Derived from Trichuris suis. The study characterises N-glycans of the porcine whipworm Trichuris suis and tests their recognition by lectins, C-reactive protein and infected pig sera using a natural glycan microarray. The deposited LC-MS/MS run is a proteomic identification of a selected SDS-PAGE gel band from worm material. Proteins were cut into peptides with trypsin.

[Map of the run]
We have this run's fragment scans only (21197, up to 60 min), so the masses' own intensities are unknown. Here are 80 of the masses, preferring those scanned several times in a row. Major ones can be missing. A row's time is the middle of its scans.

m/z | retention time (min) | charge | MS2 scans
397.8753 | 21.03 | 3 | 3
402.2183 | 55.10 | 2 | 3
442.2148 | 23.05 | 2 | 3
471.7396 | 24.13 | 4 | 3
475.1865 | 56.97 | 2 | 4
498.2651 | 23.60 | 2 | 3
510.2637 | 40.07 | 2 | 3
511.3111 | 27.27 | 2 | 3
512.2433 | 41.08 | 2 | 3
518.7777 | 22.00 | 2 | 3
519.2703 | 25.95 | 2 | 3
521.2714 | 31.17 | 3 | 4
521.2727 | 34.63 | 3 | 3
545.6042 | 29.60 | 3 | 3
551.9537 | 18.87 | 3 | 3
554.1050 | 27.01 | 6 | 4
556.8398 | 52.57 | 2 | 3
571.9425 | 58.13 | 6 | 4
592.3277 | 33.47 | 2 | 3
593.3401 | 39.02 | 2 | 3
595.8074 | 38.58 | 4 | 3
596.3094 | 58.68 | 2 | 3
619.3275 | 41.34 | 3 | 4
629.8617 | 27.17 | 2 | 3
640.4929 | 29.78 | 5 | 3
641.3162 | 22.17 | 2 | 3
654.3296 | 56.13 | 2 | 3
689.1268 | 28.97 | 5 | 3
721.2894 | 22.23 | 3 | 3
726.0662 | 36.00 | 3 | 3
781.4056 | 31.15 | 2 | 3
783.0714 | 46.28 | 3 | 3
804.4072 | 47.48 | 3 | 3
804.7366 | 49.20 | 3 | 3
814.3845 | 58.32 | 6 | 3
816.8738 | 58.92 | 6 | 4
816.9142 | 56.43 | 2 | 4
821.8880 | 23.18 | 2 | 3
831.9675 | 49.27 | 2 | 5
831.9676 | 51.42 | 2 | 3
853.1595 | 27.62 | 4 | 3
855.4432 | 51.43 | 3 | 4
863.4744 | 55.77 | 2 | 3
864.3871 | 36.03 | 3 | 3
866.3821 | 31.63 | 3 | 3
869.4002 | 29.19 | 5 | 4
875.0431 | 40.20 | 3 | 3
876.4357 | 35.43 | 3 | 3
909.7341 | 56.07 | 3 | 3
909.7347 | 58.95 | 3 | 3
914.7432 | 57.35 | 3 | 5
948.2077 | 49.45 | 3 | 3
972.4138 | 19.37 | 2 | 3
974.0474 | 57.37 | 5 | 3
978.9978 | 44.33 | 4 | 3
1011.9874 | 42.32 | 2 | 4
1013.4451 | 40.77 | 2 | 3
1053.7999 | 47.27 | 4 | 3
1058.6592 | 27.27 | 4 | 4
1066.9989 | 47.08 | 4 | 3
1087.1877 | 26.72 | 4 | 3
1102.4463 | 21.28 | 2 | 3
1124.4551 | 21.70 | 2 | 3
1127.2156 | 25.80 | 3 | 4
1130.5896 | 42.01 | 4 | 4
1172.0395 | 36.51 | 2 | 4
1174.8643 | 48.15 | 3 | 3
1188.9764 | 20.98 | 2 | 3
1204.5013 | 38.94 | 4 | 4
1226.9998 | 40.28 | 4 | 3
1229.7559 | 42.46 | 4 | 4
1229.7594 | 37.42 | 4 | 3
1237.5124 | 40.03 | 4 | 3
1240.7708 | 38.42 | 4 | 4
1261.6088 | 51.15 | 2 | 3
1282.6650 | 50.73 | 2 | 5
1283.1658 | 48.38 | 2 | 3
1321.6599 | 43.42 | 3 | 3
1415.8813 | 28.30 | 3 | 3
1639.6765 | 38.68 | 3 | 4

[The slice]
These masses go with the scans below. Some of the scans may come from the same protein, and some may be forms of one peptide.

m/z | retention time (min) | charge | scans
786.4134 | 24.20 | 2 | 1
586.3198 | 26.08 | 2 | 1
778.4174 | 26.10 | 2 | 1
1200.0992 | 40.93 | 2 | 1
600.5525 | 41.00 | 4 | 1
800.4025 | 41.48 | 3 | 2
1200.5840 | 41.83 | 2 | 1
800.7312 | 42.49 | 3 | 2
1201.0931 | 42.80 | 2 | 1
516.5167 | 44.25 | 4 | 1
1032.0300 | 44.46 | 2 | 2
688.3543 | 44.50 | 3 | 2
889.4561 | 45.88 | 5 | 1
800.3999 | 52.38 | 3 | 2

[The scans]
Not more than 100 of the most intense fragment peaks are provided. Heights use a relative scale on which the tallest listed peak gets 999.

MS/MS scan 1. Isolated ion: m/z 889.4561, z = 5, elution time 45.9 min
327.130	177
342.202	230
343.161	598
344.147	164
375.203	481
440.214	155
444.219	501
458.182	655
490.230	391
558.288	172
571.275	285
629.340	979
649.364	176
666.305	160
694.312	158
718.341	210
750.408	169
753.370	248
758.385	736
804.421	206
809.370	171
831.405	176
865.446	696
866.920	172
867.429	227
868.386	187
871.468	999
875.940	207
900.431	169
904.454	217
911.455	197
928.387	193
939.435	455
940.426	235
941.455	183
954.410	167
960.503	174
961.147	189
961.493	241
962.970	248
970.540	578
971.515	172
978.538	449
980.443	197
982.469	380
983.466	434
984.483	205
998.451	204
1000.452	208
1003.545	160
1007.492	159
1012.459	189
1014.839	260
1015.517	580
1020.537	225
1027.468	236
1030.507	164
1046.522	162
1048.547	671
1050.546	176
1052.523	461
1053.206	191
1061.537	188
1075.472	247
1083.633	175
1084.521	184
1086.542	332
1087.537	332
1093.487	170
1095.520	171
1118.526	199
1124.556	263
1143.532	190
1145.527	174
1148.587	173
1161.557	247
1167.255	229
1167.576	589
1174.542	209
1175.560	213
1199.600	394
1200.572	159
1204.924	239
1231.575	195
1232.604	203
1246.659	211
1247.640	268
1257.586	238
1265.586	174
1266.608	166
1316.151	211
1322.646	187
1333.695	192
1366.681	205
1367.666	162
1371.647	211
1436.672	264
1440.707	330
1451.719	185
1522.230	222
Peptide matches:
1) FINDLDIIENTIYFTHSSTRWDLSDLSYLVLEGKPDGR	90%
Source protein: Strictosidine synthase conserved region domain-containing protein (M513_07435, A0A085NCC8)
Fragment matches:
| m/z | ion |
|---|---|
| 342.20 | internal-LDI |
| 343.16 | internal-IND |
| 344.15 | internal-DLD |
| 375.20 | b3+ |
| 444.22 | y4+ |
| 490.23 | b4+ |
| 629.34 | y6+ |
| 718.34 | b6+ |
| 758.39 | y7+ |
| 871.47 | y8+ |
| 911.46 | y24+++ |
| 970.54 | y9+ |
| 1014.84 | y26+++ |
| 1052.52 | y27+++ |
| 1083.63 | y10+ |
| 1167.26 | y30+++ |
| 1204.92 | y31+++ |
| 1246.66 | y11+ |
| 1247.64 | y22++ |
| 1316.15 | y23++ |
| 1333.70 | y12+ |
| 1366.68 | y24++ |

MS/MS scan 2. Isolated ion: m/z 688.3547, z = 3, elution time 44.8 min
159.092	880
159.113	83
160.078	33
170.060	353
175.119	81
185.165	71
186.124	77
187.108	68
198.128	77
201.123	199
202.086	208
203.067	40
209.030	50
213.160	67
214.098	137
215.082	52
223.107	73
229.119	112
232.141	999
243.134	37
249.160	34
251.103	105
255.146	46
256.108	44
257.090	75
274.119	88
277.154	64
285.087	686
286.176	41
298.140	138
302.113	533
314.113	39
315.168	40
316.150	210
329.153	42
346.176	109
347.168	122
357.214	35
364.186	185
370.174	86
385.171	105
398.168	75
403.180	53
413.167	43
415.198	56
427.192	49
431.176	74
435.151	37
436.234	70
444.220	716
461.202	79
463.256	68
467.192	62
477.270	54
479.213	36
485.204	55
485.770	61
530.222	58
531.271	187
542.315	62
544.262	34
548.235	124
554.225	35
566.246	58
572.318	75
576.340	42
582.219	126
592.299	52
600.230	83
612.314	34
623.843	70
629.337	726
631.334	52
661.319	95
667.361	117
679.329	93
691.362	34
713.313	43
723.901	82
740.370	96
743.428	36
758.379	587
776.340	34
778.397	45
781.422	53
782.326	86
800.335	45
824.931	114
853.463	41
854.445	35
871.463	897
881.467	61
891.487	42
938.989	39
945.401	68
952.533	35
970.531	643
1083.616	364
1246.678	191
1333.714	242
Relative to scan 1, the neutral mass is about 2380.20 Da lighter. Shared peaks include that scan's y4+, y6+, y7+, y8+, y9+, y10+, y11+ and y12+.
Peptide matches:
1) WDLSDLSYLVLEGKPDGR	99%
Source protein: Strictosidine synthase conserved region domain-containing protein (M513_07435, A0A085NCC8)
Fragment matches:
| m/z | ion |
|---|---|
| 159.09 | immonium W |
| 175.12 | y1+ |
| 185.17 | internal-LV-CO |
| 186.12 | internal-GK |
| 201.12 | internal-LS |
| 203.07 | internal-SD |
| 213.16 | internal-LV |
| 214.10 | y4-NH3++ |
| 223.11 | internal-SY-CO |
| 229.12 | internal-DL |
| 232.14 | y2+ |
| 243.13 | internal-LE |
| 249.16 | internal-YL-CO |
| 251.10 | internal-SY |
| 274.12 | a2+ |
| 277.15 | internal-YL |
| 298.14 | internal-DLS-H2O |
| 302.11 | b2+ |
| 315.17 | internal-EGK |
| 316.15 | internal-DLS |
| 329.15 | y3-H2O+ |
| 346.18 | internal-LSY-H2O |
| 347.17 | y3+ |
| 364.19 | internal-LSY |
| 403.18 | internal-SDLS |
| 415.20 | b3+ |
| 427.19 | y4-NH3+ |
| 431.18 | internal-DLSD |
| 436.23 | y8++ |
| 444.22 | y4+ |
| 463.26 | internal-SYLV |
| 477.27 | internal-LSYL |
| 479.21 | internal-DLSY |
| 485.77 | y9++ |
| 542.32 | y10++ |
| 572.32 | y5+ |
| 612.31 | y6-NH3+ |
| 623.84 | y11++ |
| 629.34 | y6+ |
| 667.36 | y12++ |
| 723.90 | y13++ |
| 740.37 | y7-H2O+ |
| 758.38 | y7+ |
| 781.42 | y14++ |
| 824.93 | y15++ |
| 871.46 | y8+ |
| 881.47 | y16++ |
| 938.99 | y17++ |
| 970.53 | y9+ |
| 1083.62 | y10+ |
| 1246.68 | y11+ |
| 1333.71 | y12+ |

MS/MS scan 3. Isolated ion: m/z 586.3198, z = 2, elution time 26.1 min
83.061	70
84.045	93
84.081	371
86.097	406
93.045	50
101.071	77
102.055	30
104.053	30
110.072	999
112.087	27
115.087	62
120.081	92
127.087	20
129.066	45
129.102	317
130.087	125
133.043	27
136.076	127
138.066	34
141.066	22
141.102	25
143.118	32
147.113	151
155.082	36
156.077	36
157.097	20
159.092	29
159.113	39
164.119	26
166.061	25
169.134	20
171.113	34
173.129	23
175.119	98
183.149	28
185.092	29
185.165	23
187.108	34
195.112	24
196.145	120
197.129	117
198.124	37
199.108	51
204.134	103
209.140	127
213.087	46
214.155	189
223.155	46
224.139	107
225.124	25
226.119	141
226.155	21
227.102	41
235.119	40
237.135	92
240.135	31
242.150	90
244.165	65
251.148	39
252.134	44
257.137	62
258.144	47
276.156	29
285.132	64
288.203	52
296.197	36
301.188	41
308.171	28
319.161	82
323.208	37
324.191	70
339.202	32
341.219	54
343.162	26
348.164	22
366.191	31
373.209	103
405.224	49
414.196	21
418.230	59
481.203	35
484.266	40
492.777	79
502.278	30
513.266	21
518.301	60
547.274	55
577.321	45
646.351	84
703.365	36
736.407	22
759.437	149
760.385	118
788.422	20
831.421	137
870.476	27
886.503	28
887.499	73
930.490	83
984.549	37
Peptide matches:
1) QLVAGGVEVDGK	99%
Source protein: Strictosidine synthase conserved region domain-containing protein (M513_07435, A0A085NCC8)
Fragment matches:
| m/z | ion |
|---|---|
| 84.05 | immonium E-H2O |
| 84.08 | immonium K-NH3 |
| 86.10 | immonium L/I |
| 101.07 | a1+ |
| 102.06 | immonium E |
| 129.10 | y1-H2O+ |
| 130.09 | y1-NH3+ |
| 147.11 | y1+ |
| 187.11 | y2-NH3+ |
| 204.13 | y2+ |
| 214.16 | a2+ |
| 224.14 | b2-H2O+ |
| 225.12 | b2-NH3+ |
| 242.15 | b2+ |
| 319.16 | y3+ |
| 323.21 | b3-H2O+ |
| 324.19 | b3-NH3+ |
| 341.22 | b3+ |
| 343.16 | internal-GGVE |
| 418.23 | y4+ |
| 547.27 | y5+ |
| 703.37 | y7+ |
| 760.39 | y8+ |
| 831.42 | y9+ |
| 930.49 | y10+ |

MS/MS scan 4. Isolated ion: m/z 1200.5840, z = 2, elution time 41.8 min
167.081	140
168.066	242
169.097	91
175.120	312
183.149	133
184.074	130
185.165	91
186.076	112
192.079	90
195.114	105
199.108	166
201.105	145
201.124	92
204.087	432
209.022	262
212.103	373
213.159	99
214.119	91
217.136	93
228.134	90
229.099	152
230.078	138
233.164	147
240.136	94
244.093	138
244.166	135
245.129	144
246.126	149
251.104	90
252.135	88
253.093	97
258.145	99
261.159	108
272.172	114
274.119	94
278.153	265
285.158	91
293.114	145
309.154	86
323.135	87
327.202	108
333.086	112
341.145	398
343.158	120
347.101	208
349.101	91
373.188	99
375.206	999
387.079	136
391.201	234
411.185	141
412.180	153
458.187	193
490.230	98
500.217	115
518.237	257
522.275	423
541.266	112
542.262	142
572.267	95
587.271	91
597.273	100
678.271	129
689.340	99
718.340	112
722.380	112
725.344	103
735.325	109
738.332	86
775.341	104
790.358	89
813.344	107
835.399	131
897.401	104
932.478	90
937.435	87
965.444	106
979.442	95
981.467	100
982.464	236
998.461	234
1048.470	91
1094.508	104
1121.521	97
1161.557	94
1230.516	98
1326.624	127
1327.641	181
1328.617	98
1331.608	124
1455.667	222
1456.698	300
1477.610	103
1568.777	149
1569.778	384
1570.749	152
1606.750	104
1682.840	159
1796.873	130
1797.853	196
Relative to scan 1, the neutral mass is about 2043.09 Da lighter. Recurring here: scan 1's b3+, b4+ and b6+.
Peptide matches:
1) FINDLDIIEN(deam)TIYFTHSSTR	50%
2) FINDLDIIENTIYFTHSSTR picked at isotope +1	10%
Deamidation and a 13C precursor both add about 1 Da.
Source protein: Strictosidine synthase conserved region domain-containing protein (M513_07435, A0A085NCC8), if the peptide is right
Fragment matches under the best match:
| m/z | ion |
|---|---|
| 175.12 | y1+ |
| 233.16 | a2+ |
| 261.16 | b2+ |
| 343.16 | internal-IND |
| 375.21 | b3+ |
| 458.19 | internal-NDLD |
| 490.23 | b4+ |
| 718.34 | b6+ |
| 835.40 | y7+ |
| 998.46 | y8+ |
| 1094.51 | y9-NH3+ |
| 1327.64 | y11+ |
| 1456.70 | y12+ |
| 1569.78 | y13+ |
| 1682.84 | y14+ |
| 1796.87 | b15-NH3+ |
| 1797.85 | y15+ |

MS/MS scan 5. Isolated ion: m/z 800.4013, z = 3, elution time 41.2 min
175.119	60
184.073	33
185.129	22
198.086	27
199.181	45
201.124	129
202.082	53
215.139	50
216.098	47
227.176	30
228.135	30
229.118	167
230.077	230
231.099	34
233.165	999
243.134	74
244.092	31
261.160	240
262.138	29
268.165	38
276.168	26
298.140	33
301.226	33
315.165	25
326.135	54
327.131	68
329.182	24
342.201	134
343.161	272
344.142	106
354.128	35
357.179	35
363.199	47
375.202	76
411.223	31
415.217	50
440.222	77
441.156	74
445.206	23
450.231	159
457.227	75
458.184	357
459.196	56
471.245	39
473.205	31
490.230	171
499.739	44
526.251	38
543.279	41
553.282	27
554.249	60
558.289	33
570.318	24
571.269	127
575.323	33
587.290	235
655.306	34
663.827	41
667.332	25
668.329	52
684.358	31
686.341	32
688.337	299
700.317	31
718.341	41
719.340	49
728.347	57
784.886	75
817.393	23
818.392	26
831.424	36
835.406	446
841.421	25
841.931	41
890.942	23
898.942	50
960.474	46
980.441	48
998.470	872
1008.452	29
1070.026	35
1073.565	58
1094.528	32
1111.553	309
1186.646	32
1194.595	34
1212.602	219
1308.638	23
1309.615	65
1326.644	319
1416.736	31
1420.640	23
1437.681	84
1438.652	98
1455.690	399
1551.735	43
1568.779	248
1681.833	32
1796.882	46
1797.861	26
Compared with scan 1, the neutral mass is about 2044.06 Da lighter. The peaks in common include scan 1's b3+, b4+ and b6+.
Peptide matches:
1) FINDLDIIENTIYFTHSSTR	99%
Source protein: Strictosidine synthase conserved region domain-containing protein (M513_07435, A0A085NCC8)
Fragment matches:
| m/z | ion |
|---|---|
| 175.12 | y1+ |
| 198.09 | internal-NT-H2O |
| 199.18 | internal-II-CO |
| 201.12 | internal-DL-CO |
| 202.08 | internal-ND-CO |
| 215.14 | internal-TI |
| 216.10 | internal-NT |
| 227.18 | internal-II |
| 228.14 | internal-IN |
| 229.12 | internal-DL |
| 230.08 | internal-ND |
| 233.17 | a2+ |
| 243.13 | internal-IE |
| 244.09 | internal-EN |
| 261.16 | b2+ |
| 276.17 | y2+ |
| 329.18 | internal-NTI |
| 342.20 | internal-LDI |
| 343.16 | internal-IND |
| 344.14 | internal-DLD |
| 357.18 | internal-IEN |
| 363.20 | y3+ |
| 375.20 | b3+ |
| 450.23 | y4+ |
| 457.23 | internal-DLDI |
| 471.25 | internal-DIIE |
| 473.21 | b4-NH3+ |
| 490.23 | b4+ |
| 499.74 | y8++ |
| 587.29 | y5+ |
| 655.31 | y11-NH3++ |
| 663.83 | y11++ |
| 688.34 | y6+ |
| 718.34 | b6+ |
| 719.34 | y12-H2O++ |
| 728.35 | y12++ |
| 784.89 | y13++ |
| 817.39 | y7-H2O+ |
| 831.42 | b7+ |
| 835.41 | y7+ |
| 898.94 | y15++ |
| 998.47 | y8+ |
| 1070.03 | y18++ |
| 1094.53 | y9-NH3+ |
| 1111.55 | y9+ |
| 1194.60 | y10-H2O+ |
| 1212.60 | y10+ |
| 1308.64 | y11-H2O+ |
| 1309.62 | y11-NH3+ |
| 1326.64 | y11+ |
| 1437.68 | y12-H2O+ |
| 1438.65 | y12-NH3+ |
| 1455.69 | y12+ |
| 1551.74 | y13-NH3+ |
| 1568.78 | y13+ |
| 1796.88 | y15+ |

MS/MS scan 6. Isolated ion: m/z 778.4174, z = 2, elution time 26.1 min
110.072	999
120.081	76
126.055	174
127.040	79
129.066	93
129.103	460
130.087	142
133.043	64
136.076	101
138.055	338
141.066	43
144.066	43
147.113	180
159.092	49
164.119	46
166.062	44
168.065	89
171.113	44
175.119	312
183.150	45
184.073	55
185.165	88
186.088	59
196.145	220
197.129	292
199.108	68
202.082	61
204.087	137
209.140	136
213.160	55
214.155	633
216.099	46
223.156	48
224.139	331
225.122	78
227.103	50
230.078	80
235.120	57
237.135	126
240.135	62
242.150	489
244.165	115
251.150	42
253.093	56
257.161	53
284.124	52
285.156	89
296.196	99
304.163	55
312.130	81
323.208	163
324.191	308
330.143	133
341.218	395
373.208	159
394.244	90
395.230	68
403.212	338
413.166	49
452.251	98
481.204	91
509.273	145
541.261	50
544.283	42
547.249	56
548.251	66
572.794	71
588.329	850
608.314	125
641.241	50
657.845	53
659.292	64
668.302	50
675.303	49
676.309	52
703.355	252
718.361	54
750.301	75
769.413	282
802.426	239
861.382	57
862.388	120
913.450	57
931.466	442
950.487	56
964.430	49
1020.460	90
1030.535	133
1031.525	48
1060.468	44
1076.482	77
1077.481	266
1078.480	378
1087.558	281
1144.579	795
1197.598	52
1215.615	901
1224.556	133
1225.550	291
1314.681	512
Relative to scan 3, this peptide measures about 384.20 Da heavier. Shared peaks include that scan's b2+ and b3+. Shifted by that mass: that scan's y2+ to 588.33 (y5+ here), y3+ to 703.36 (y6+ here), y4+ to 802.43 (y7+ here), y5+ to 931.47 (y8+ here), y7+ to 1087.56 (y10+ here).
Peptide matches:
1) QLVAGGVEVDGKPMR	99%
Source protein: Strictosidine synthase conserved region domain-containing protein (M513_07435, A0A085NCC8)
Fragment matches:
| m/z | ion |
|---|---|
| 129.07 | internal-AG |
| 171.11 | internal-VA |
| 175.12 | y1+ |
| 185.17 | internal-LV-CO |
| 186.09 | internal-AGG |
| 213.16 | internal-LV |
| 214.16 | a2+ |
| 224.14 | b2-H2O+ |
| 225.12 | b2-NH3+ |
| 242.15 | b2+ |
| 285.16 | internal-VAGG |
| 323.21 | b3-H2O+ |
| 324.19 | b3-NH3+ |
| 341.22 | b3+ |
| 394.24 | b4-H2O+ |
| 395.23 | b4-NH3+ |
| 403.21 | y3+ |
| 452.25 | b5-NH3+ |
| 509.27 | b6-NH3+ |
| 544.28 | y10++ |
| 572.79 | y11++ |
| 588.33 | y5+ |
| 608.31 | y12++ |
| 657.85 | y13++ |
| 703.36 | y6+ |
| 769.41 | precursor-H2O++ |
| 802.43 | y7+ |
| 913.45 | y8-H2O+ |
| 931.47 | y8+ |
| 950.49 | b10-H2O+ |
| 1030.54 | y9+ |
| 1087.56 | y10+ |
| 1144.58 | y11+ |
| 1197.60 | y12-H2O+ |
| 1215.62 | y12+ |
| 1314.68 | y13+ |
Another precursor seems to contribute: NSQFGGTWQNEER, 2+, precursor 776.84. Ions: b2+ 202.08, y2+ 304.16, b3+ 330.14, y4+ 547.25, y5+ 675.30, y6+ 861.38, y9+ 1076.48

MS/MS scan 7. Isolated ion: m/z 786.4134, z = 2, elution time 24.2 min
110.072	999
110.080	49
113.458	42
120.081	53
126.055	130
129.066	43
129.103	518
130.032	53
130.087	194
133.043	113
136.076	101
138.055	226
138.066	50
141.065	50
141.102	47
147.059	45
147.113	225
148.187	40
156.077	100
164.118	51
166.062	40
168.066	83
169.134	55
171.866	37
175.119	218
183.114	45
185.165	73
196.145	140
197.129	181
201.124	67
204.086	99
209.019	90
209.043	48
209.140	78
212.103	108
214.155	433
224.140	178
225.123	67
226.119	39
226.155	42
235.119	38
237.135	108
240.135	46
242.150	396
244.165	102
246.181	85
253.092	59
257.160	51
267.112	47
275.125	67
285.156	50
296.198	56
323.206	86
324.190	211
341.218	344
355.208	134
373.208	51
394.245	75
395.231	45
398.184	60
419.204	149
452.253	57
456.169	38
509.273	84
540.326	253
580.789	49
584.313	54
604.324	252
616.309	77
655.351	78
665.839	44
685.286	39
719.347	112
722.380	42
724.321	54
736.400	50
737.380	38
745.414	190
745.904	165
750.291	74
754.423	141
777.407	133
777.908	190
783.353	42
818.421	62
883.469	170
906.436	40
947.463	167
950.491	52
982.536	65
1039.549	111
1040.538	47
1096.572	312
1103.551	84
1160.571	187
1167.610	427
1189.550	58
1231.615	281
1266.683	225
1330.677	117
Against scan 6, the neutral mass is about 15.99 Da heavier. Recurring here: that scan's b2+, b3+ and y1+. Shifted by that mass: that scan's y3+ to 419.20, y5+ to 604.32, y6+ to 719.35, y7+ to 818.42, y8+ to 947.46.
Peptide matches:
1) QLVAGGVEVDGKPM(ox)R	99%
Source protein: Strictosidine synthase conserved region domain-containing protein (M513_07435, A0A085NCC8)
Fragment matches:
| m/z | ion |
|---|---|
| 175.12 | y1+ |
| 214.16 | a2+ |
| 224.14 | b2-H2O+ |
| 225.12 | b2-NH3+ |
| 242.15 | b2+ |
| 285.16 | internal-VAGG |
| 323.21 | b3-H2O+ |
| 324.19 | b3-NH3+ |
| 341.22 | b3+ |
| 355.21 | y3-CH4SO+ |
| 394.25 | b4-H2O+ |
| 395.23 | b4-NH3+ |
| 419.20 | y3+ |
| 452.25 | b5-NH3+ |
| 509.27 | b6-NH3+ |
| 540.33 | y5-CH4SO+ |
| 580.79 | y11++ |
| 584.31 | y12-CH4SO++ |
| 604.32 | y5+ |
| 616.31 | y12++ |
| 655.35 | y6-CH4SO+ |
| 665.84 | y13++ |
| 719.35 | y6+ |
| 722.38 | y14++ |
| 736.40 | b8-H2O+ |
| 737.38 | b8-NH3+ |
| 754.42 | y7-CH4SO+ |
| 777.41 | precursor-H2O++ |
| 777.91 | precursor-NH3++ |
| 818.42 | y7+ |
| 883.47 | y8-CH4SO+ |
| 947.46 | y8+ |
| 950.49 | b10-H2O+ |
| 982.54 | y9-CH4SO+ |
| 1039.55 | y10-CH4SO+ |
| 1096.57 | y11-CH4SO+ |
| 1103.55 | y10+ |
| 1160.57 | y11+ |
| 1167.61 | y12-CH4SO+ |
| 1231.62 | y12+ |
| 1266.68 | y13-CH4SO+ |
| 1330.68 | y13+ |

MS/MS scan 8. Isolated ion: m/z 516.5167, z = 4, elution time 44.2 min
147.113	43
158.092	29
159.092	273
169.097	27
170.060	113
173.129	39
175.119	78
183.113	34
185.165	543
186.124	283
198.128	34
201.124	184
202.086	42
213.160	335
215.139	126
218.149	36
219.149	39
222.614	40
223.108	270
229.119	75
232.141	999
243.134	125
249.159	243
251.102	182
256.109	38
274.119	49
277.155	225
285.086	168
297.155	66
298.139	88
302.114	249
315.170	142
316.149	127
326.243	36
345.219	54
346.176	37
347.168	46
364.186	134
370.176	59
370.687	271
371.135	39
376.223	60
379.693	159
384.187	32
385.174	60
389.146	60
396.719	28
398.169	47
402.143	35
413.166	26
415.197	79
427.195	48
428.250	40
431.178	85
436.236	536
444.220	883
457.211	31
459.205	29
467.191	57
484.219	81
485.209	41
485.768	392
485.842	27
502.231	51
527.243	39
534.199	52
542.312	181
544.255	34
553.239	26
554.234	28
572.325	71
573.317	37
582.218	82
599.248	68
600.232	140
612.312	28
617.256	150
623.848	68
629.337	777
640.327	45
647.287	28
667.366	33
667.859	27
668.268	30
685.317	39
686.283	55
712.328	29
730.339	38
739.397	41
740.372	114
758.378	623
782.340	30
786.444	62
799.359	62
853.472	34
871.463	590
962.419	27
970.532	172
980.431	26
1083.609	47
Same neutral mass as scan 2, in a different charge state. Recurring here: that scan's y8+, y8++, y9+, y9++, y10+, y10++, y11++ and y12++.
Peptide matches:
1) WDLSDLSYLVLEGKPDGR	99%
Source protein: Strictosidine synthase conserved region domain-containing protein (M513_07435, A0A085NCC8)
Fragment matches:
| m/z | ion |
|---|---|
| 158.09 | y1-NH3+ |
| 159.09 | immonium W |
| 173.13 | internal-LS-CO |
| 175.12 | y1+ |
| 183.11 | internal-LS-H2O |
| 185.17 | internal-LV-CO |
| 186.12 | internal-GK |
| 201.12 | internal-LS |
| 213.16 | internal-LV |
| 215.14 | internal-LE-CO |
| 222.61 | y4++ |
| 223.11 | internal-SY-CO |
| 229.12 | internal-DL |
| 232.14 | y2+ |
| 243.13 | internal-LE |
| 249.16 | internal-YL-CO |
| 251.10 | internal-SY |
| 274.12 | a2+ |
| 277.16 | internal-YL |
| 298.14 | internal-DLS-H2O |
| 302.11 | b2+ |
| 315.17 | y6++ |
| 316.15 | internal-DLS |
| 326.24 | internal-LVL |
| 346.18 | internal-LSY-H2O |
| 347.17 | y3+ |
| 364.19 | internal-LSY |
| 370.69 | y7-H2O++ |
| 376.22 | internal-YLV |
| 379.69 | y7++ |
| 415.20 | b3+ |
| 427.20 | y4-NH3+ |
| 428.25 | internal-LEGK |
| 431.18 | internal-DLSD |
| 436.24 | y8++ |
| 444.22 | y4+ |
| 484.22 | b4-H2O+ |
| 485.77 | y9++ |
| 502.23 | b4+ |
| 542.31 | y10++ |
| 599.25 | b5-H2O+ |
| 612.31 | y6-NH3+ |
| 617.26 | b5+ |
| 623.85 | y11++ |
| 629.34 | y6+ |
| 667.37 | y12++ |
| 712.33 | b6-H2O+ |
| 730.34 | b6+ |
| 740.37 | y7-H2O+ |
| 758.38 | y7+ |
| 799.36 | b7-H2O+ |
| 871.46 | y8+ |
| 962.42 | b8-H2O+ |
| 970.53 | y9+ |
| 980.43 | b8+ |
| 1083.61 | y10+ |

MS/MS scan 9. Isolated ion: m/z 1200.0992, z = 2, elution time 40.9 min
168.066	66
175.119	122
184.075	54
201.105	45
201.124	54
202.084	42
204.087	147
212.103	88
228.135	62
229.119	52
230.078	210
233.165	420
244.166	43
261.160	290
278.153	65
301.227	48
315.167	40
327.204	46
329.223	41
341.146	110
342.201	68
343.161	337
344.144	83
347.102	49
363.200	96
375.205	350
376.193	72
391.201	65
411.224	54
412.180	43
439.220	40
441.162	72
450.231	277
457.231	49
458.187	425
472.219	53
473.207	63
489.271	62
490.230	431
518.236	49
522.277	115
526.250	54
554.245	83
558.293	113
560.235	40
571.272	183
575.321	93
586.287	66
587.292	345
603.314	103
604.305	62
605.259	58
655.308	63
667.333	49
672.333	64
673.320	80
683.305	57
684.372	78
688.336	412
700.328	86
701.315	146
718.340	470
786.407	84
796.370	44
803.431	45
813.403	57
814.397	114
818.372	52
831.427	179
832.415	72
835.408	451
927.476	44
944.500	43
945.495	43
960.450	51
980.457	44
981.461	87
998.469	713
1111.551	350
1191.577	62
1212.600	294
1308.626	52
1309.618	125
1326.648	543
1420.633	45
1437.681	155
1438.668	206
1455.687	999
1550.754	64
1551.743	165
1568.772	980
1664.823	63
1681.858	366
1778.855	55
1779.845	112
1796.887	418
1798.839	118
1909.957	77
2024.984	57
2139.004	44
The same neutral mass as scan 5, at another charge and at about the same time. Recurring here: that scan's y7+, y8+, y9+, y10+, y11+, y12+, y13+ and y15+.
Peptide matches:
1) FINDLDIIENTIYFTHSSTR	99%
Source protein: Strictosidine synthase conserved region domain-containing protein (M513_07435, A0A085NCC8)
Fragment matches:
| m/z | ion |
|---|---|
| 175.12 | y1+ |
| 201.12 | internal-DL-CO |
| 202.08 | internal-ND-CO |
| 228.14 | internal-IN |
| 229.12 | internal-DL |
| 230.08 | internal-ND |
| 233.17 | a2+ |
| 261.16 | b2+ |
| 342.20 | internal-LDI |
| 343.16 | internal-IND |
| 344.14 | internal-DLD |
| 363.20 | y3+ |
| 375.21 | b3+ |
| 450.23 | y4+ |
| 457.23 | internal-DLDI |
| 458.19 | internal-NDLD |
| 472.22 | b4-H2O+ |
| 473.21 | b4-NH3+ |
| 490.23 | b4+ |
| 575.32 | a5+ |
| 586.29 | b5-NH3+ |
| 587.29 | y5+ |
| 603.31 | b5+ |
| 655.31 | y11-NH3++ |
| 688.34 | y6+ |
| 700.33 | b6-H2O+ |
| 701.32 | b6-NH3+ |
| 718.34 | b6+ |
| 803.43 | a7+ |
| 814.40 | b7-NH3+ |
| 818.37 | y7-NH3+ |
| 831.43 | b7+ |
| 832.42 | y14-H2O++ |
| 835.41 | y7+ |
| 927.48 | b8-NH3+ |
| 944.50 | b8+ |
| 980.46 | y8-H2O+ |
| 998.47 | y8+ |
| 1111.55 | y9+ |
| 1191.58 | precursor-NH3++ |
| 1212.60 | y10+ |
| 1308.63 | y11-H2O+ |
| 1309.62 | y11-NH3+ |
| 1326.65 | y11+ |
| 1437.68 | y12-H2O+ |
| 1438.67 | y12-NH3+ |
| 1455.69 | y12+ |
| 1550.75 | y13-H2O+ |
| 1551.74 | y13-NH3+ |
| 1568.77 | y13+ |
| 1664.82 | y14-NH3+ |
| 1681.86 | y14+ |
| 1778.86 | y15-H2O+ |
| 1779.85 | y15-NH3+ |
| 1796.89 | y15+ |
| 1909.96 | y16+ |
| 2024.98 | y17+ |

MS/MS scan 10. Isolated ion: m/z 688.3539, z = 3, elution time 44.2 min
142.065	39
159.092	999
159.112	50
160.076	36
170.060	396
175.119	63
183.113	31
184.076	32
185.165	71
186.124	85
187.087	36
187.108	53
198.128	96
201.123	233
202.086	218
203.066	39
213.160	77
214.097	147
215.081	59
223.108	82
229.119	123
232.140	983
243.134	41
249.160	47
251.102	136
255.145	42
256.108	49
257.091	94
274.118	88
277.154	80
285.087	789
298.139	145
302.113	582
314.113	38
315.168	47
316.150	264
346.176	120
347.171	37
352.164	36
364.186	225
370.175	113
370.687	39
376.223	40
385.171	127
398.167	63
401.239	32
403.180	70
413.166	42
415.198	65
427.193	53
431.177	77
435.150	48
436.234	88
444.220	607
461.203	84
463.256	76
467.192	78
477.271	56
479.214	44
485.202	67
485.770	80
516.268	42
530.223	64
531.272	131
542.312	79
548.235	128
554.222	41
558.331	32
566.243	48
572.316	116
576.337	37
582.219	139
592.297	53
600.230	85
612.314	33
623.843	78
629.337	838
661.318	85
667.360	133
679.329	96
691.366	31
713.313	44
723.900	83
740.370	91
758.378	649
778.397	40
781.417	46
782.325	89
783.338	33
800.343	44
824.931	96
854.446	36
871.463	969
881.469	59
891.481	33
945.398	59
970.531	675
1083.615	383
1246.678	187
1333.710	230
Same neutral mass as scan 8, at another charge and at about the same time. Recurring here: that scan's y8+, y8++, y9+, y9++, y10+, y10++, y11++ and y12++.
Peptide matches:
1) WDLSDLSYLVLEGKPDGR	99%
Source protein: Strictosidine synthase conserved region domain-containing protein (M513_07435, A0A085NCC8)
Fragment matches:
| m/z | ion |
|---|---|
| 159.09 | immonium W |
| 175.12 | y1+ |
| 183.11 | internal-LS-H2O |
| 185.17 | internal-LV-CO |
| 186.12 | internal-GK |
| 201.12 | internal-LS |
| 203.07 | internal-SD |
| 213.16 | internal-LV |
| 214.10 | y4-NH3++ |
| 223.11 | internal-SY-CO |
| 229.12 | internal-DL |
| 232.14 | y2+ |
| 243.13 | internal-LE |
| 249.16 | internal-YL-CO |
| 251.10 | internal-SY |
| 274.12 | a2+ |
| 277.15 | internal-YL |
| 298.14 | internal-DLS-H2O |
| 302.11 | b2+ |
| 315.17 | y6++ |
| 316.15 | internal-DLS |
| 346.18 | internal-LSY-H2O |
| 347.17 | y3+ |
| 364.19 | internal-LSY |
| 370.69 | y7-H2O++ |
| 376.22 | internal-YLV |
| 403.18 | internal-SDLS |
| 415.20 | b3+ |
| 427.19 | y4-NH3+ |
| 431.18 | internal-DLSD |
| 436.23 | y8++ |
| 444.22 | y4+ |
| 463.26 | internal-SYLV |
| 477.27 | internal-LSYL |
| 479.21 | internal-DLSY |
| 485.77 | y9++ |
| 542.31 | y10++ |
| 572.32 | y5+ |
| 612.31 | y6-NH3+ |
| 623.84 | y11++ |
| 629.34 | y6+ |
| 667.36 | y12++ |
| 723.90 | y13++ |
| 740.37 | y7-H2O+ |
| 758.38 | y7+ |
| 781.42 | y14++ |
| 824.93 | y15++ |
| 871.46 | y8+ |
| 881.47 | y16++ |
| 970.53 | y9+ |
| 1083.62 | y10+ |
| 1246.68 | y11+ |
| 1333.71 | y12+ |

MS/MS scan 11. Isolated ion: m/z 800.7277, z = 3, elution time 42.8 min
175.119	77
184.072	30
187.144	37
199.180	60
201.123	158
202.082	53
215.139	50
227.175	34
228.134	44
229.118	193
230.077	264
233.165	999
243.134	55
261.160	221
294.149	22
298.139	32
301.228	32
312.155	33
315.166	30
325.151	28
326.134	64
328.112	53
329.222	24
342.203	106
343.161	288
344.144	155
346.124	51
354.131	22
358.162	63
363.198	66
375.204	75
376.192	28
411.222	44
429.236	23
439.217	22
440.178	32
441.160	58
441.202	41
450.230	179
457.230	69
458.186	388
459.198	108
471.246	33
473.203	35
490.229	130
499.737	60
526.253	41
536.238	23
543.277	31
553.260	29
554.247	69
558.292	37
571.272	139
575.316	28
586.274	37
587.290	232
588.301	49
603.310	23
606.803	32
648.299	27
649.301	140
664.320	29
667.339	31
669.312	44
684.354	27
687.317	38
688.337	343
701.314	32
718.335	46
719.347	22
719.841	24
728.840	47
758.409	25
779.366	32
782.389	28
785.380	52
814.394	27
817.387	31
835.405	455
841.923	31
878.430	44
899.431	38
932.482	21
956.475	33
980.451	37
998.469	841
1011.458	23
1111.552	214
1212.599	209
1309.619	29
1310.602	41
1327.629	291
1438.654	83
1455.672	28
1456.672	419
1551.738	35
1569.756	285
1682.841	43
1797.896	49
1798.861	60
Relative to scan 9, the neutral mass is about 0.98 Da heavier. Shared peaks include scan 9's y3+, y4+, y5+, y6+, y7+, y8+, y9+ and y10+. Shifted by that mass: scan 9's y11+ to 1327.63, y12+ to 1456.67, y13+ to 1569.76, y14+ to 1682.84.
Peptide matches:
1) FINDLDIIEN(deam)TIYFTHSSTR	99%
Source protein: Strictosidine synthase conserved region domain-containing protein (M513_07435, A0A085NCC8)
Fragment matches:
| m/z | ion |
|---|---|
| 175.12 | y1+ |
| 187.14 | internal-TI-CO |
| 199.18 | internal-II-CO |
| 201.12 | internal-DL-CO |
| 202.08 | internal-ND-CO |
| 215.14 | internal-TI |
| 227.18 | internal-II |
| 228.13 | internal-IN |
| 229.12 | internal-DL |
| 230.08 | internal-ND |
| 233.17 | a2+ |
| 243.13 | internal-IE |
| 261.16 | b2+ |
| 294.15 | y5++ |
| 328.11 | internal-EN(deam)T-H2O |
| 342.20 | internal-LDI |
| 343.16 | internal-IND |
| 344.14 | internal-DLD |
| 346.12 | internal-EN(deam)T |
| 358.16 | internal-IEN(deam) |
| 363.20 | y3+ |
| 375.20 | b3+ |
| 450.23 | y4+ |
| 457.23 | internal-DLDI |
| 458.19 | internal-NDLD |
| 471.25 | internal-DIIE |
| 473.20 | b4-NH3+ |
| 490.23 | b4+ |
| 499.74 | y8++ |
| 575.32 | a5+ |
| 587.29 | y5+ |
| 603.31 | b5+ |
| 606.80 | y10++ |
| 664.32 | y11++ |
| 688.34 | y6+ |
| 701.31 | b6-NH3+ |
| 718.34 | b6+ |
| 728.84 | y12++ |
| 785.38 | y13++ |
| 814.39 | b7-NH3+ |
| 817.39 | y7-H2O+ |
| 835.41 | y7+ |
| 841.92 | y14++ |
| 899.43 | y15++ |
| 980.45 | y8-H2O+ |
| 998.47 | y8+ |
| 1111.55 | y9+ |
| 1212.60 | y10+ |
| 1309.62 | y11-H2O+ |
| 1310.60 | y11-NH3+ |
| 1327.63 | y11+ |
| 1438.65 | y12-H2O+ |
| 1456.67 | y12+ |
| 1551.74 | y13-H2O+ |
| 1569.76 | y13+ |
| 1682.84 | y14+ |

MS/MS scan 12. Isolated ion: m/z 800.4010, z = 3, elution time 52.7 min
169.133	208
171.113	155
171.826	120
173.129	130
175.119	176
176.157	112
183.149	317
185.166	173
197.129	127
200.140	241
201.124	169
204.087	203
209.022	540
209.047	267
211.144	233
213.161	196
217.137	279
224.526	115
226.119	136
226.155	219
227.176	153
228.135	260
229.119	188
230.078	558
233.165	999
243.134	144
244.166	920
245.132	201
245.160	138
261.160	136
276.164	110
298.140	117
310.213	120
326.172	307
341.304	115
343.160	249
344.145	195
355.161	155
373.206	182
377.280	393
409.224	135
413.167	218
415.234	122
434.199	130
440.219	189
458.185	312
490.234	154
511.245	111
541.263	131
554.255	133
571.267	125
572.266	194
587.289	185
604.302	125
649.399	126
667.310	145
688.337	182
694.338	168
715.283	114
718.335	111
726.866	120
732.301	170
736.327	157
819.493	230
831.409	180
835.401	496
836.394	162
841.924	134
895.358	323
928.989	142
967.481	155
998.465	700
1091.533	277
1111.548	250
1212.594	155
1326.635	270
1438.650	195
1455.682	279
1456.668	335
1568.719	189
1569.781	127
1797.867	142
Same precursor as scan 5, but 11 min later. Recurring here: that scan's y5+, y6+, y7+, y8+, y9+, y10+, y11+ and y12+.
Peptide matches:
1) FINDLDIIENTIYFTHSSTR	99%
Source protein: Strictosidine synthase conserved region domain-containing protein (M513_07435, A0A085NCC8)
Fragment matches:
| m/z | ion |
|---|---|
| 175.12 | y1+ |
| 233.17 | a2+ |
| 261.16 | b2+ |
| 276.16 | y2+ |
| 343.16 | internal-IND |
| 344.15 | internal-DLD |
| 458.19 | internal-NDLD |
| 490.23 | b4+ |
| 587.29 | y5+ |
| 688.34 | y6+ |
| 718.34 | b6+ |
| 831.41 | b7+ |
| 835.40 | y7+ |
| 998.47 | y8+ |
| 1111.55 | y9+ |
| 1212.59 | y10+ |
| 1326.64 | y11+ |
| 1438.65 | y12-NH3+ |
| 1455.68 | y12+ |

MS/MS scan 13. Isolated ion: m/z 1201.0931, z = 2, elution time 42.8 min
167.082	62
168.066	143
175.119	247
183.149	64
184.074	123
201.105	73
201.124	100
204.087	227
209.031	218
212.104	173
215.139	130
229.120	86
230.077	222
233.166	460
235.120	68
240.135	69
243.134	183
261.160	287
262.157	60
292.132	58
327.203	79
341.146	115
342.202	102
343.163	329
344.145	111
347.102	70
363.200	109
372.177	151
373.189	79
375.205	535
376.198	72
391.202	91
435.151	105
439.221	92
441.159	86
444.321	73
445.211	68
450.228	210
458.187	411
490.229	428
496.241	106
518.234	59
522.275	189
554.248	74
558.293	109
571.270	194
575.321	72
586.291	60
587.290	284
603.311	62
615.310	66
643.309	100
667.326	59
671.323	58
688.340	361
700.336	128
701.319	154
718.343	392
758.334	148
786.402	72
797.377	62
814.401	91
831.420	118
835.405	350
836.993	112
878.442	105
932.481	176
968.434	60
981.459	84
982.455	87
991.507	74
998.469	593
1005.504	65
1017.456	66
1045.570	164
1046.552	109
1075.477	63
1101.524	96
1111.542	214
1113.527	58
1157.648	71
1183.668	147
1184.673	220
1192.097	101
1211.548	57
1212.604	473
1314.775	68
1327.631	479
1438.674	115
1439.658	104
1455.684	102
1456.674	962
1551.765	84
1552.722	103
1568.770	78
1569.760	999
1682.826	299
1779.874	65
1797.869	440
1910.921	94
Peptide matches:
1) FINDLDIIEN(deam)TIYFTHSSTR picked at isotope +1	90%
Source protein: Strictosidine synthase conserved region domain-containing protein (M513_07435, A0A085NCC8)
Fragment matches:
| m/z | ion |
|---|---|
| 175.12 | y1+ |
| 201.12 | internal-DL-CO |
| 215.14 | internal-TI |
| 229.12 | internal-DL |
| 230.08 | internal-ND |
| 233.17 | a2+ |
| 243.13 | internal-IE |
| 261.16 | b2+ |
| 342.20 | internal-LDI |
| 343.16 | internal-IND |
| 344.15 | internal-DLD |
| 363.20 | y3+ |
| 375.21 | b3+ |
| 450.23 | y4+ |
| 458.19 | internal-NDLD |
| 490.23 | b4+ |
| 575.32 | a5+ |
| 586.29 | b5-NH3+ |
| 587.29 | y5+ |
| 603.31 | b5+ |
| 671.32 | y6-NH3+ |
| 688.34 | y6+ |
| 700.34 | b6-H2O+ |
| 701.32 | b6-NH3+ |
| 718.34 | b6+ |
| 814.40 | b7-NH3+ |
| 831.42 | b7+ |
| 835.41 | y7+ |
| 981.46 | y8-NH3+ |
| 982.46 | y8-NH3+ isotope |
| 998.47 | y8+ |
| 1111.54 | y9+ |
| 1113.53 | b19++ |
| 1192.10 | precursor-NH3++ |
| 1212.60 | y10+ |
| 1327.63 | y11+ |
| 1438.67 | y12-H2O+ |
| 1439.66 | y12-NH3+ |
| 1456.67 | y12+ |
| 1551.77 | y13-H2O+ |
| 1552.72 | y13-NH3+ |
| 1569.76 | y13+ |
| 1682.83 | y14+ |
| 1779.87 | y15-H2O+ |
| 1797.87 | y15+ |
| 1910.92 | y16+ |

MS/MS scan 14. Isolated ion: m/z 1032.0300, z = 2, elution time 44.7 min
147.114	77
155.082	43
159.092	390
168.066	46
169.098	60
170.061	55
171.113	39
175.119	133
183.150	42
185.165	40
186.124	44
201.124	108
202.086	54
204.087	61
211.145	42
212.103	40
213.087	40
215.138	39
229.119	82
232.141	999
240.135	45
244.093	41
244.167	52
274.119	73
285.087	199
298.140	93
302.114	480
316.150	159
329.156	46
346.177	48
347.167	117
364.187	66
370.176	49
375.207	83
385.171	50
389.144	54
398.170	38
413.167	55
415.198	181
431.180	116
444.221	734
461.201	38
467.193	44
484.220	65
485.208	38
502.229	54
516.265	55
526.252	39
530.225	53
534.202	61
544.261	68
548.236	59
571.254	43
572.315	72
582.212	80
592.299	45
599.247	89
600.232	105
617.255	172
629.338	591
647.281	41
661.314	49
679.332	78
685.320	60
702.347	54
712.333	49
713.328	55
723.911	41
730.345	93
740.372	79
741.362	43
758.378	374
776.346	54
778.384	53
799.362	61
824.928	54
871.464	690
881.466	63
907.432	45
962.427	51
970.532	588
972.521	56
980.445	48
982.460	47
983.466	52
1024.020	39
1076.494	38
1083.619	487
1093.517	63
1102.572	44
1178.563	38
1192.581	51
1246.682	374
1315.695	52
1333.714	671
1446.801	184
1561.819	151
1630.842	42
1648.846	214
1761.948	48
The same neutral mass as scan 2, in a different charge state and at about the same time. Recurring here: scan 2's y8+, y9+, y10+, y11+, y12+, y13++, y15++ and y16++.
Peptide matches:
1) WDLSDLSYLVLEGKPDGR	99%
Source protein: Strictosidine synthase conserved region domain-containing protein (M513_07435, A0A085NCC8)
Fragment matches:
| m/z | ion |
|---|---|
| 159.09 | immonium W |
| 175.12 | y1+ |
| 186.12 | internal-GK |
| 201.12 | internal-LS |
| 213.09 | internal-PD |
| 229.12 | internal-DL |
| 232.14 | y2+ |
| 274.12 | a2+ |
| 298.14 | internal-DLS-H2O |
| 302.11 | b2+ |
| 316.15 | internal-DLS |
| 329.16 | y3-H2O+ |
| 346.18 | internal-LSY-H2O |
| 347.17 | y3+ |
| 364.19 | internal-LSY |
| 415.20 | b3+ |
| 431.18 | internal-DLSD |
| 444.22 | y4+ |
| 484.22 | b4-H2O+ |
| 502.23 | b4+ |
| 572.32 | y5+ |
| 599.25 | b5-H2O+ |
| 617.26 | b5+ |
| 629.34 | y6+ |
| 702.35 | a6+ |
| 712.33 | b6-H2O+ |
| 723.91 | y13++ |
| 730.35 | b6+ |
| 740.37 | y7-H2O+ |
| 741.36 | y7-NH3+ |
| 758.38 | y7+ |
| 799.36 | b7-H2O+ |
| 824.93 | y15++ |
| 871.46 | y8+ |
| 881.47 | y16++ |
| 962.43 | b8-H2O+ |
| 970.53 | y9+ |
| 980.45 | b8+ |
| 1083.62 | y10+ |
| 1093.52 | b9+ |
| 1192.58 | b10+ |
| 1246.68 | y11+ |
| 1315.70 | y12-H2O+ |
| 1333.71 | y12+ |
| 1446.80 | y13+ |
| 1561.82 | y14+ |
| 1630.84 | y15-H2O+ |
| 1648.85 | y15+ |
| 1761.95 | y16+ |

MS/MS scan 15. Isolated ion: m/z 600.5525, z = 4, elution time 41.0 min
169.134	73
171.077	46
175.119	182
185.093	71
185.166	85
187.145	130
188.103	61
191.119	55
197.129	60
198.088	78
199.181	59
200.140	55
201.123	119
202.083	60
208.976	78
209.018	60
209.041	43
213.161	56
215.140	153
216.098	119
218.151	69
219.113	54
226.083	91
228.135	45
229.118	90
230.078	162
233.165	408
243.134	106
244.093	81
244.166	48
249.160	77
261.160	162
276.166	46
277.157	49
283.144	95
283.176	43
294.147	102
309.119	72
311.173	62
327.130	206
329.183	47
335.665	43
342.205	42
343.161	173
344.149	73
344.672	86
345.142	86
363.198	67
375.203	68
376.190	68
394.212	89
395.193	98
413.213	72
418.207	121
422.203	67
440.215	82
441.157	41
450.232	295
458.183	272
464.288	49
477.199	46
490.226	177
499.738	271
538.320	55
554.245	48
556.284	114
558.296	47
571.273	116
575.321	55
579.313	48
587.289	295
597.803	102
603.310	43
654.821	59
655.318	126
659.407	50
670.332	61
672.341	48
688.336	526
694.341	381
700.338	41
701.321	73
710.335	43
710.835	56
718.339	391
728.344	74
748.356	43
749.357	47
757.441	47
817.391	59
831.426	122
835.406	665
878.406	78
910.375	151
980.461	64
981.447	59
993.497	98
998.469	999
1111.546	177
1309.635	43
The same neutral mass as scan 12, in a different charge state, but 12 min earlier. Recurring here: scan 12's b7+, y1+, y2+, y5+, y6+, y7+, y8+ and y9+.
Peptide matches:
1) FINDLDIIENTIYFTHSSTR	99%
Source protein: Strictosidine synthase conserved region domain-containing protein (M513_07435, A0A085NCC8)
Fragment matches:
| m/z | ion |
|---|---|
| 175.12 | y1+ |
| 187.15 | internal-TI-CO |
| 188.10 | internal-NT-CO |
| 197.13 | internal-TI-H2O |
| 198.09 | internal-NT-H2O |
| 200.14 | internal-IN-CO |
| 201.12 | internal-DL-CO |
| 202.08 | internal-ND-CO |
| 215.14 | internal-TI |
| 216.10 | internal-NT |
| 226.08 | internal-EN-H2O |
| 228.14 | internal-IN |
| 229.12 | internal-DL |
| 230.08 | internal-ND |
| 233.17 | a2+ |
| 243.13 | internal-IE |
| 244.09 | internal-EN |
| 249.16 | internal-IY-CO |
| 261.16 | b2+ |
| 276.17 | y2+ |
| 277.16 | internal-IY |
| 294.15 | y5++ |
| 311.17 | internal-NTI-H2O |
| 327.13 | internal-ENT-H2O |
| 329.18 | internal-NTI |
| 335.67 | y6-H2O++ |
| 343.16 | internal-IND |
| 344.67 | y6++ |
| 345.14 | internal-ENT |
| 363.20 | y3+ |
| 375.20 | b3+ |
| 418.21 | y7++ |
| 450.23 | y4+ |
| 490.23 | b4+ |
| 499.74 | y8++ |
| 556.28 | y9++ |
| 575.32 | a5+ |
| 587.29 | y5+ |
| 597.80 | y10-H2O++ |
| 603.31 | b5+ |
| 654.82 | y11-H2O++ |
| 655.32 | y11-NH3++ |
| 670.33 | y6-H2O+ |
| 688.34 | y6+ |
| 701.32 | b6-NH3+ |
| 718.34 | b6+ |
| 728.34 | y12++ |
| 817.39 | y7-H2O+ |
| 831.43 | b7+ |
| 835.41 | y7+ |
| 980.46 | y8-H2O+ |
| 981.45 | y8-NH3+ |
| 998.47 | y8+ |
| 1111.55 | y9+ |

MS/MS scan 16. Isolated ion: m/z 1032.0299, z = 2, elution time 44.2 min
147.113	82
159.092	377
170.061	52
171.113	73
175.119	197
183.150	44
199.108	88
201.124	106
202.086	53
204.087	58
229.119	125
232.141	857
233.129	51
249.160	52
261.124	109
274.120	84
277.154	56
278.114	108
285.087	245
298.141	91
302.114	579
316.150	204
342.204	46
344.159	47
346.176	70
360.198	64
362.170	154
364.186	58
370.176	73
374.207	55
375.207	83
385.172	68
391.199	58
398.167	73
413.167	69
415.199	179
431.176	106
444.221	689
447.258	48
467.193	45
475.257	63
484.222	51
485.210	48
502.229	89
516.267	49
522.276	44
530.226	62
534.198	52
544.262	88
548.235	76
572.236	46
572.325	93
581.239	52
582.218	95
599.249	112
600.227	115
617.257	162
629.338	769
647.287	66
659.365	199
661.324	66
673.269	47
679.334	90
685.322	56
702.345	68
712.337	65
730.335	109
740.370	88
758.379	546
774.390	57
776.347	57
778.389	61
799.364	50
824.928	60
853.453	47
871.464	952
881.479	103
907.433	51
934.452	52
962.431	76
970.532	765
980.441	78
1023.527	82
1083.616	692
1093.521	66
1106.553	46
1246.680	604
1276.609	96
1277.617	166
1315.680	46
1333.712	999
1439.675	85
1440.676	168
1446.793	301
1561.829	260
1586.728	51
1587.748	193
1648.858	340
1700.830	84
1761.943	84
Same precursor as scan 14. Recurring here: that scan's y11+, y12+, y13+, y14+, y15+, y15++, y16+ and y16++.
Peptide matches:
1) WDLSDLSYLVLEGKPDGR	99%
Source protein: Strictosidine synthase conserved region domain-containing protein (M513_07435, A0A085NCC8)
Fragment matches:
| m/z | ion |
|---|---|
| 159.09 | immonium W |
| 175.12 | y1+ |
| 201.12 | internal-LS |
| 229.12 | internal-DL |
| 232.14 | y2+ |
| 249.16 | internal-YL-CO |
| 274.12 | a2+ |
| 277.15 | internal-YL |
| 298.14 | internal-DLS-H2O |
| 302.11 | b2+ |
| 316.15 | internal-DLS |
| 342.20 | internal-VLE |
| 346.18 | internal-LSY-H2O |
| 364.19 | internal-LSY |
| 415.20 | b3+ |
| 431.18 | internal-DLSD |
| 444.22 | y4+ |
| 484.22 | b4-H2O+ |
| 502.23 | b4+ |
| 599.25 | b5-H2O+ |
| 617.26 | b5+ |
| 629.34 | y6+ |
| 702.35 | a6+ |
| 712.34 | b6-H2O+ |
| 730.34 | b6+ |
| 740.37 | y7-H2O+ |
| 758.38 | y7+ |
| 799.36 | b7-H2O+ |
| 824.93 | y15++ |
| 853.45 | y8-H2O+ |
| 871.46 | y8+ |
| 881.48 | y16++ |
| 962.43 | b8-H2O+ |
| 970.53 | y9+ |
| 980.44 | b8+ |
| 1083.62 | y10+ |
| 1093.52 | b9+ |
| 1246.68 | y11+ |
| 1333.71 | y12+ |
| 1446.79 | y13+ |
| 1561.83 | y14+ |
| 1648.86 | y15+ |
| 1761.94 | y16+ |

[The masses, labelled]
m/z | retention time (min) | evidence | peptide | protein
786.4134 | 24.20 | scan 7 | QLVAGGVEVDGKPM(ox)R | Strictosidine synthase conserved region domain-containing protein (A0A085NCC8)
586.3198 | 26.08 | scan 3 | QLVAGGVEVDGK | Strictosidine synthase conserved region domain-containing protein (A0A085NCC8)
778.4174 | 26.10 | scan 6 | QLVAGGVEVDGKPMR | Strictosidine synthase conserved region domain-containing protein (A0A085NCC8)
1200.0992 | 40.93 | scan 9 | FINDLDIIENTIYFTHSSTR | Strictosidine synthase conserved region domain-containing protein (A0A085NCC8)
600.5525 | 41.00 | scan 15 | FINDLDIIENTIYFTHSSTR | Strictosidine synthase conserved region domain-containing protein (A0A085NCC8)
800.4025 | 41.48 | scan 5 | FINDLDIIENTIYFTHSSTR | Strictosidine synthase conserved region domain-containing protein (A0A085NCC8)
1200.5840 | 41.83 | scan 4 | FINDLDIIEN(deam)TIYFTHSSTR (uncertain) | Strictosidine synthase conserved region domain-containing protein (A0A085NCC8), if the peptide is right
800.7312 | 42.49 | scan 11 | FINDLDIIEN(deam)TIYFTHSSTR | Strictosidine synthase conserved region domain-containing protein (A0A085NCC8)
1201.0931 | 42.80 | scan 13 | FINDLDIIEN(deam)TIYFTHSSTR picked at isotope +1 | Strictosidine synthase conserved region domain-containing protein (A0A085NCC8)
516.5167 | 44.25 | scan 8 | WDLSDLSYLVLEGKPDGR | Strictosidine synthase conserved region domain-containing protein (A0A085NCC8)
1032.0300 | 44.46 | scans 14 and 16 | WDLSDLSYLVLEGKPDGR | Strictosidine synthase conserved region domain-containing protein (A0A085NCC8)
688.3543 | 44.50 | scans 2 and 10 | WDLSDLSYLVLEGKPDGR | Strictosidine synthase conserved region domain-containing protein (A0A085NCC8)
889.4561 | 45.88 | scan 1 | FINDLDIIENTIYFTHSSTRWDLSDLSYLVLEGKPDGR | Strictosidine synthase conserved region domain-containing protein (A0A085NCC8)
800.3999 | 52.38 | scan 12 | FINDLDIIENTIYFTHSSTR | Strictosidine synthase conserved region domain-containing protein (A0A085NCC8)

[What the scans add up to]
- Scans 1, 2, 3, 5, 6, 7, 8, 9, 10, 11, 12, 13, 14, 15 and 16: 5 peptides of Strictosidine synthase conserved region domain-containing protein (M513_07435, A0A085NCC8). These scans cover residues 185-237 of its 660 residues. Scan 4 may belong here too.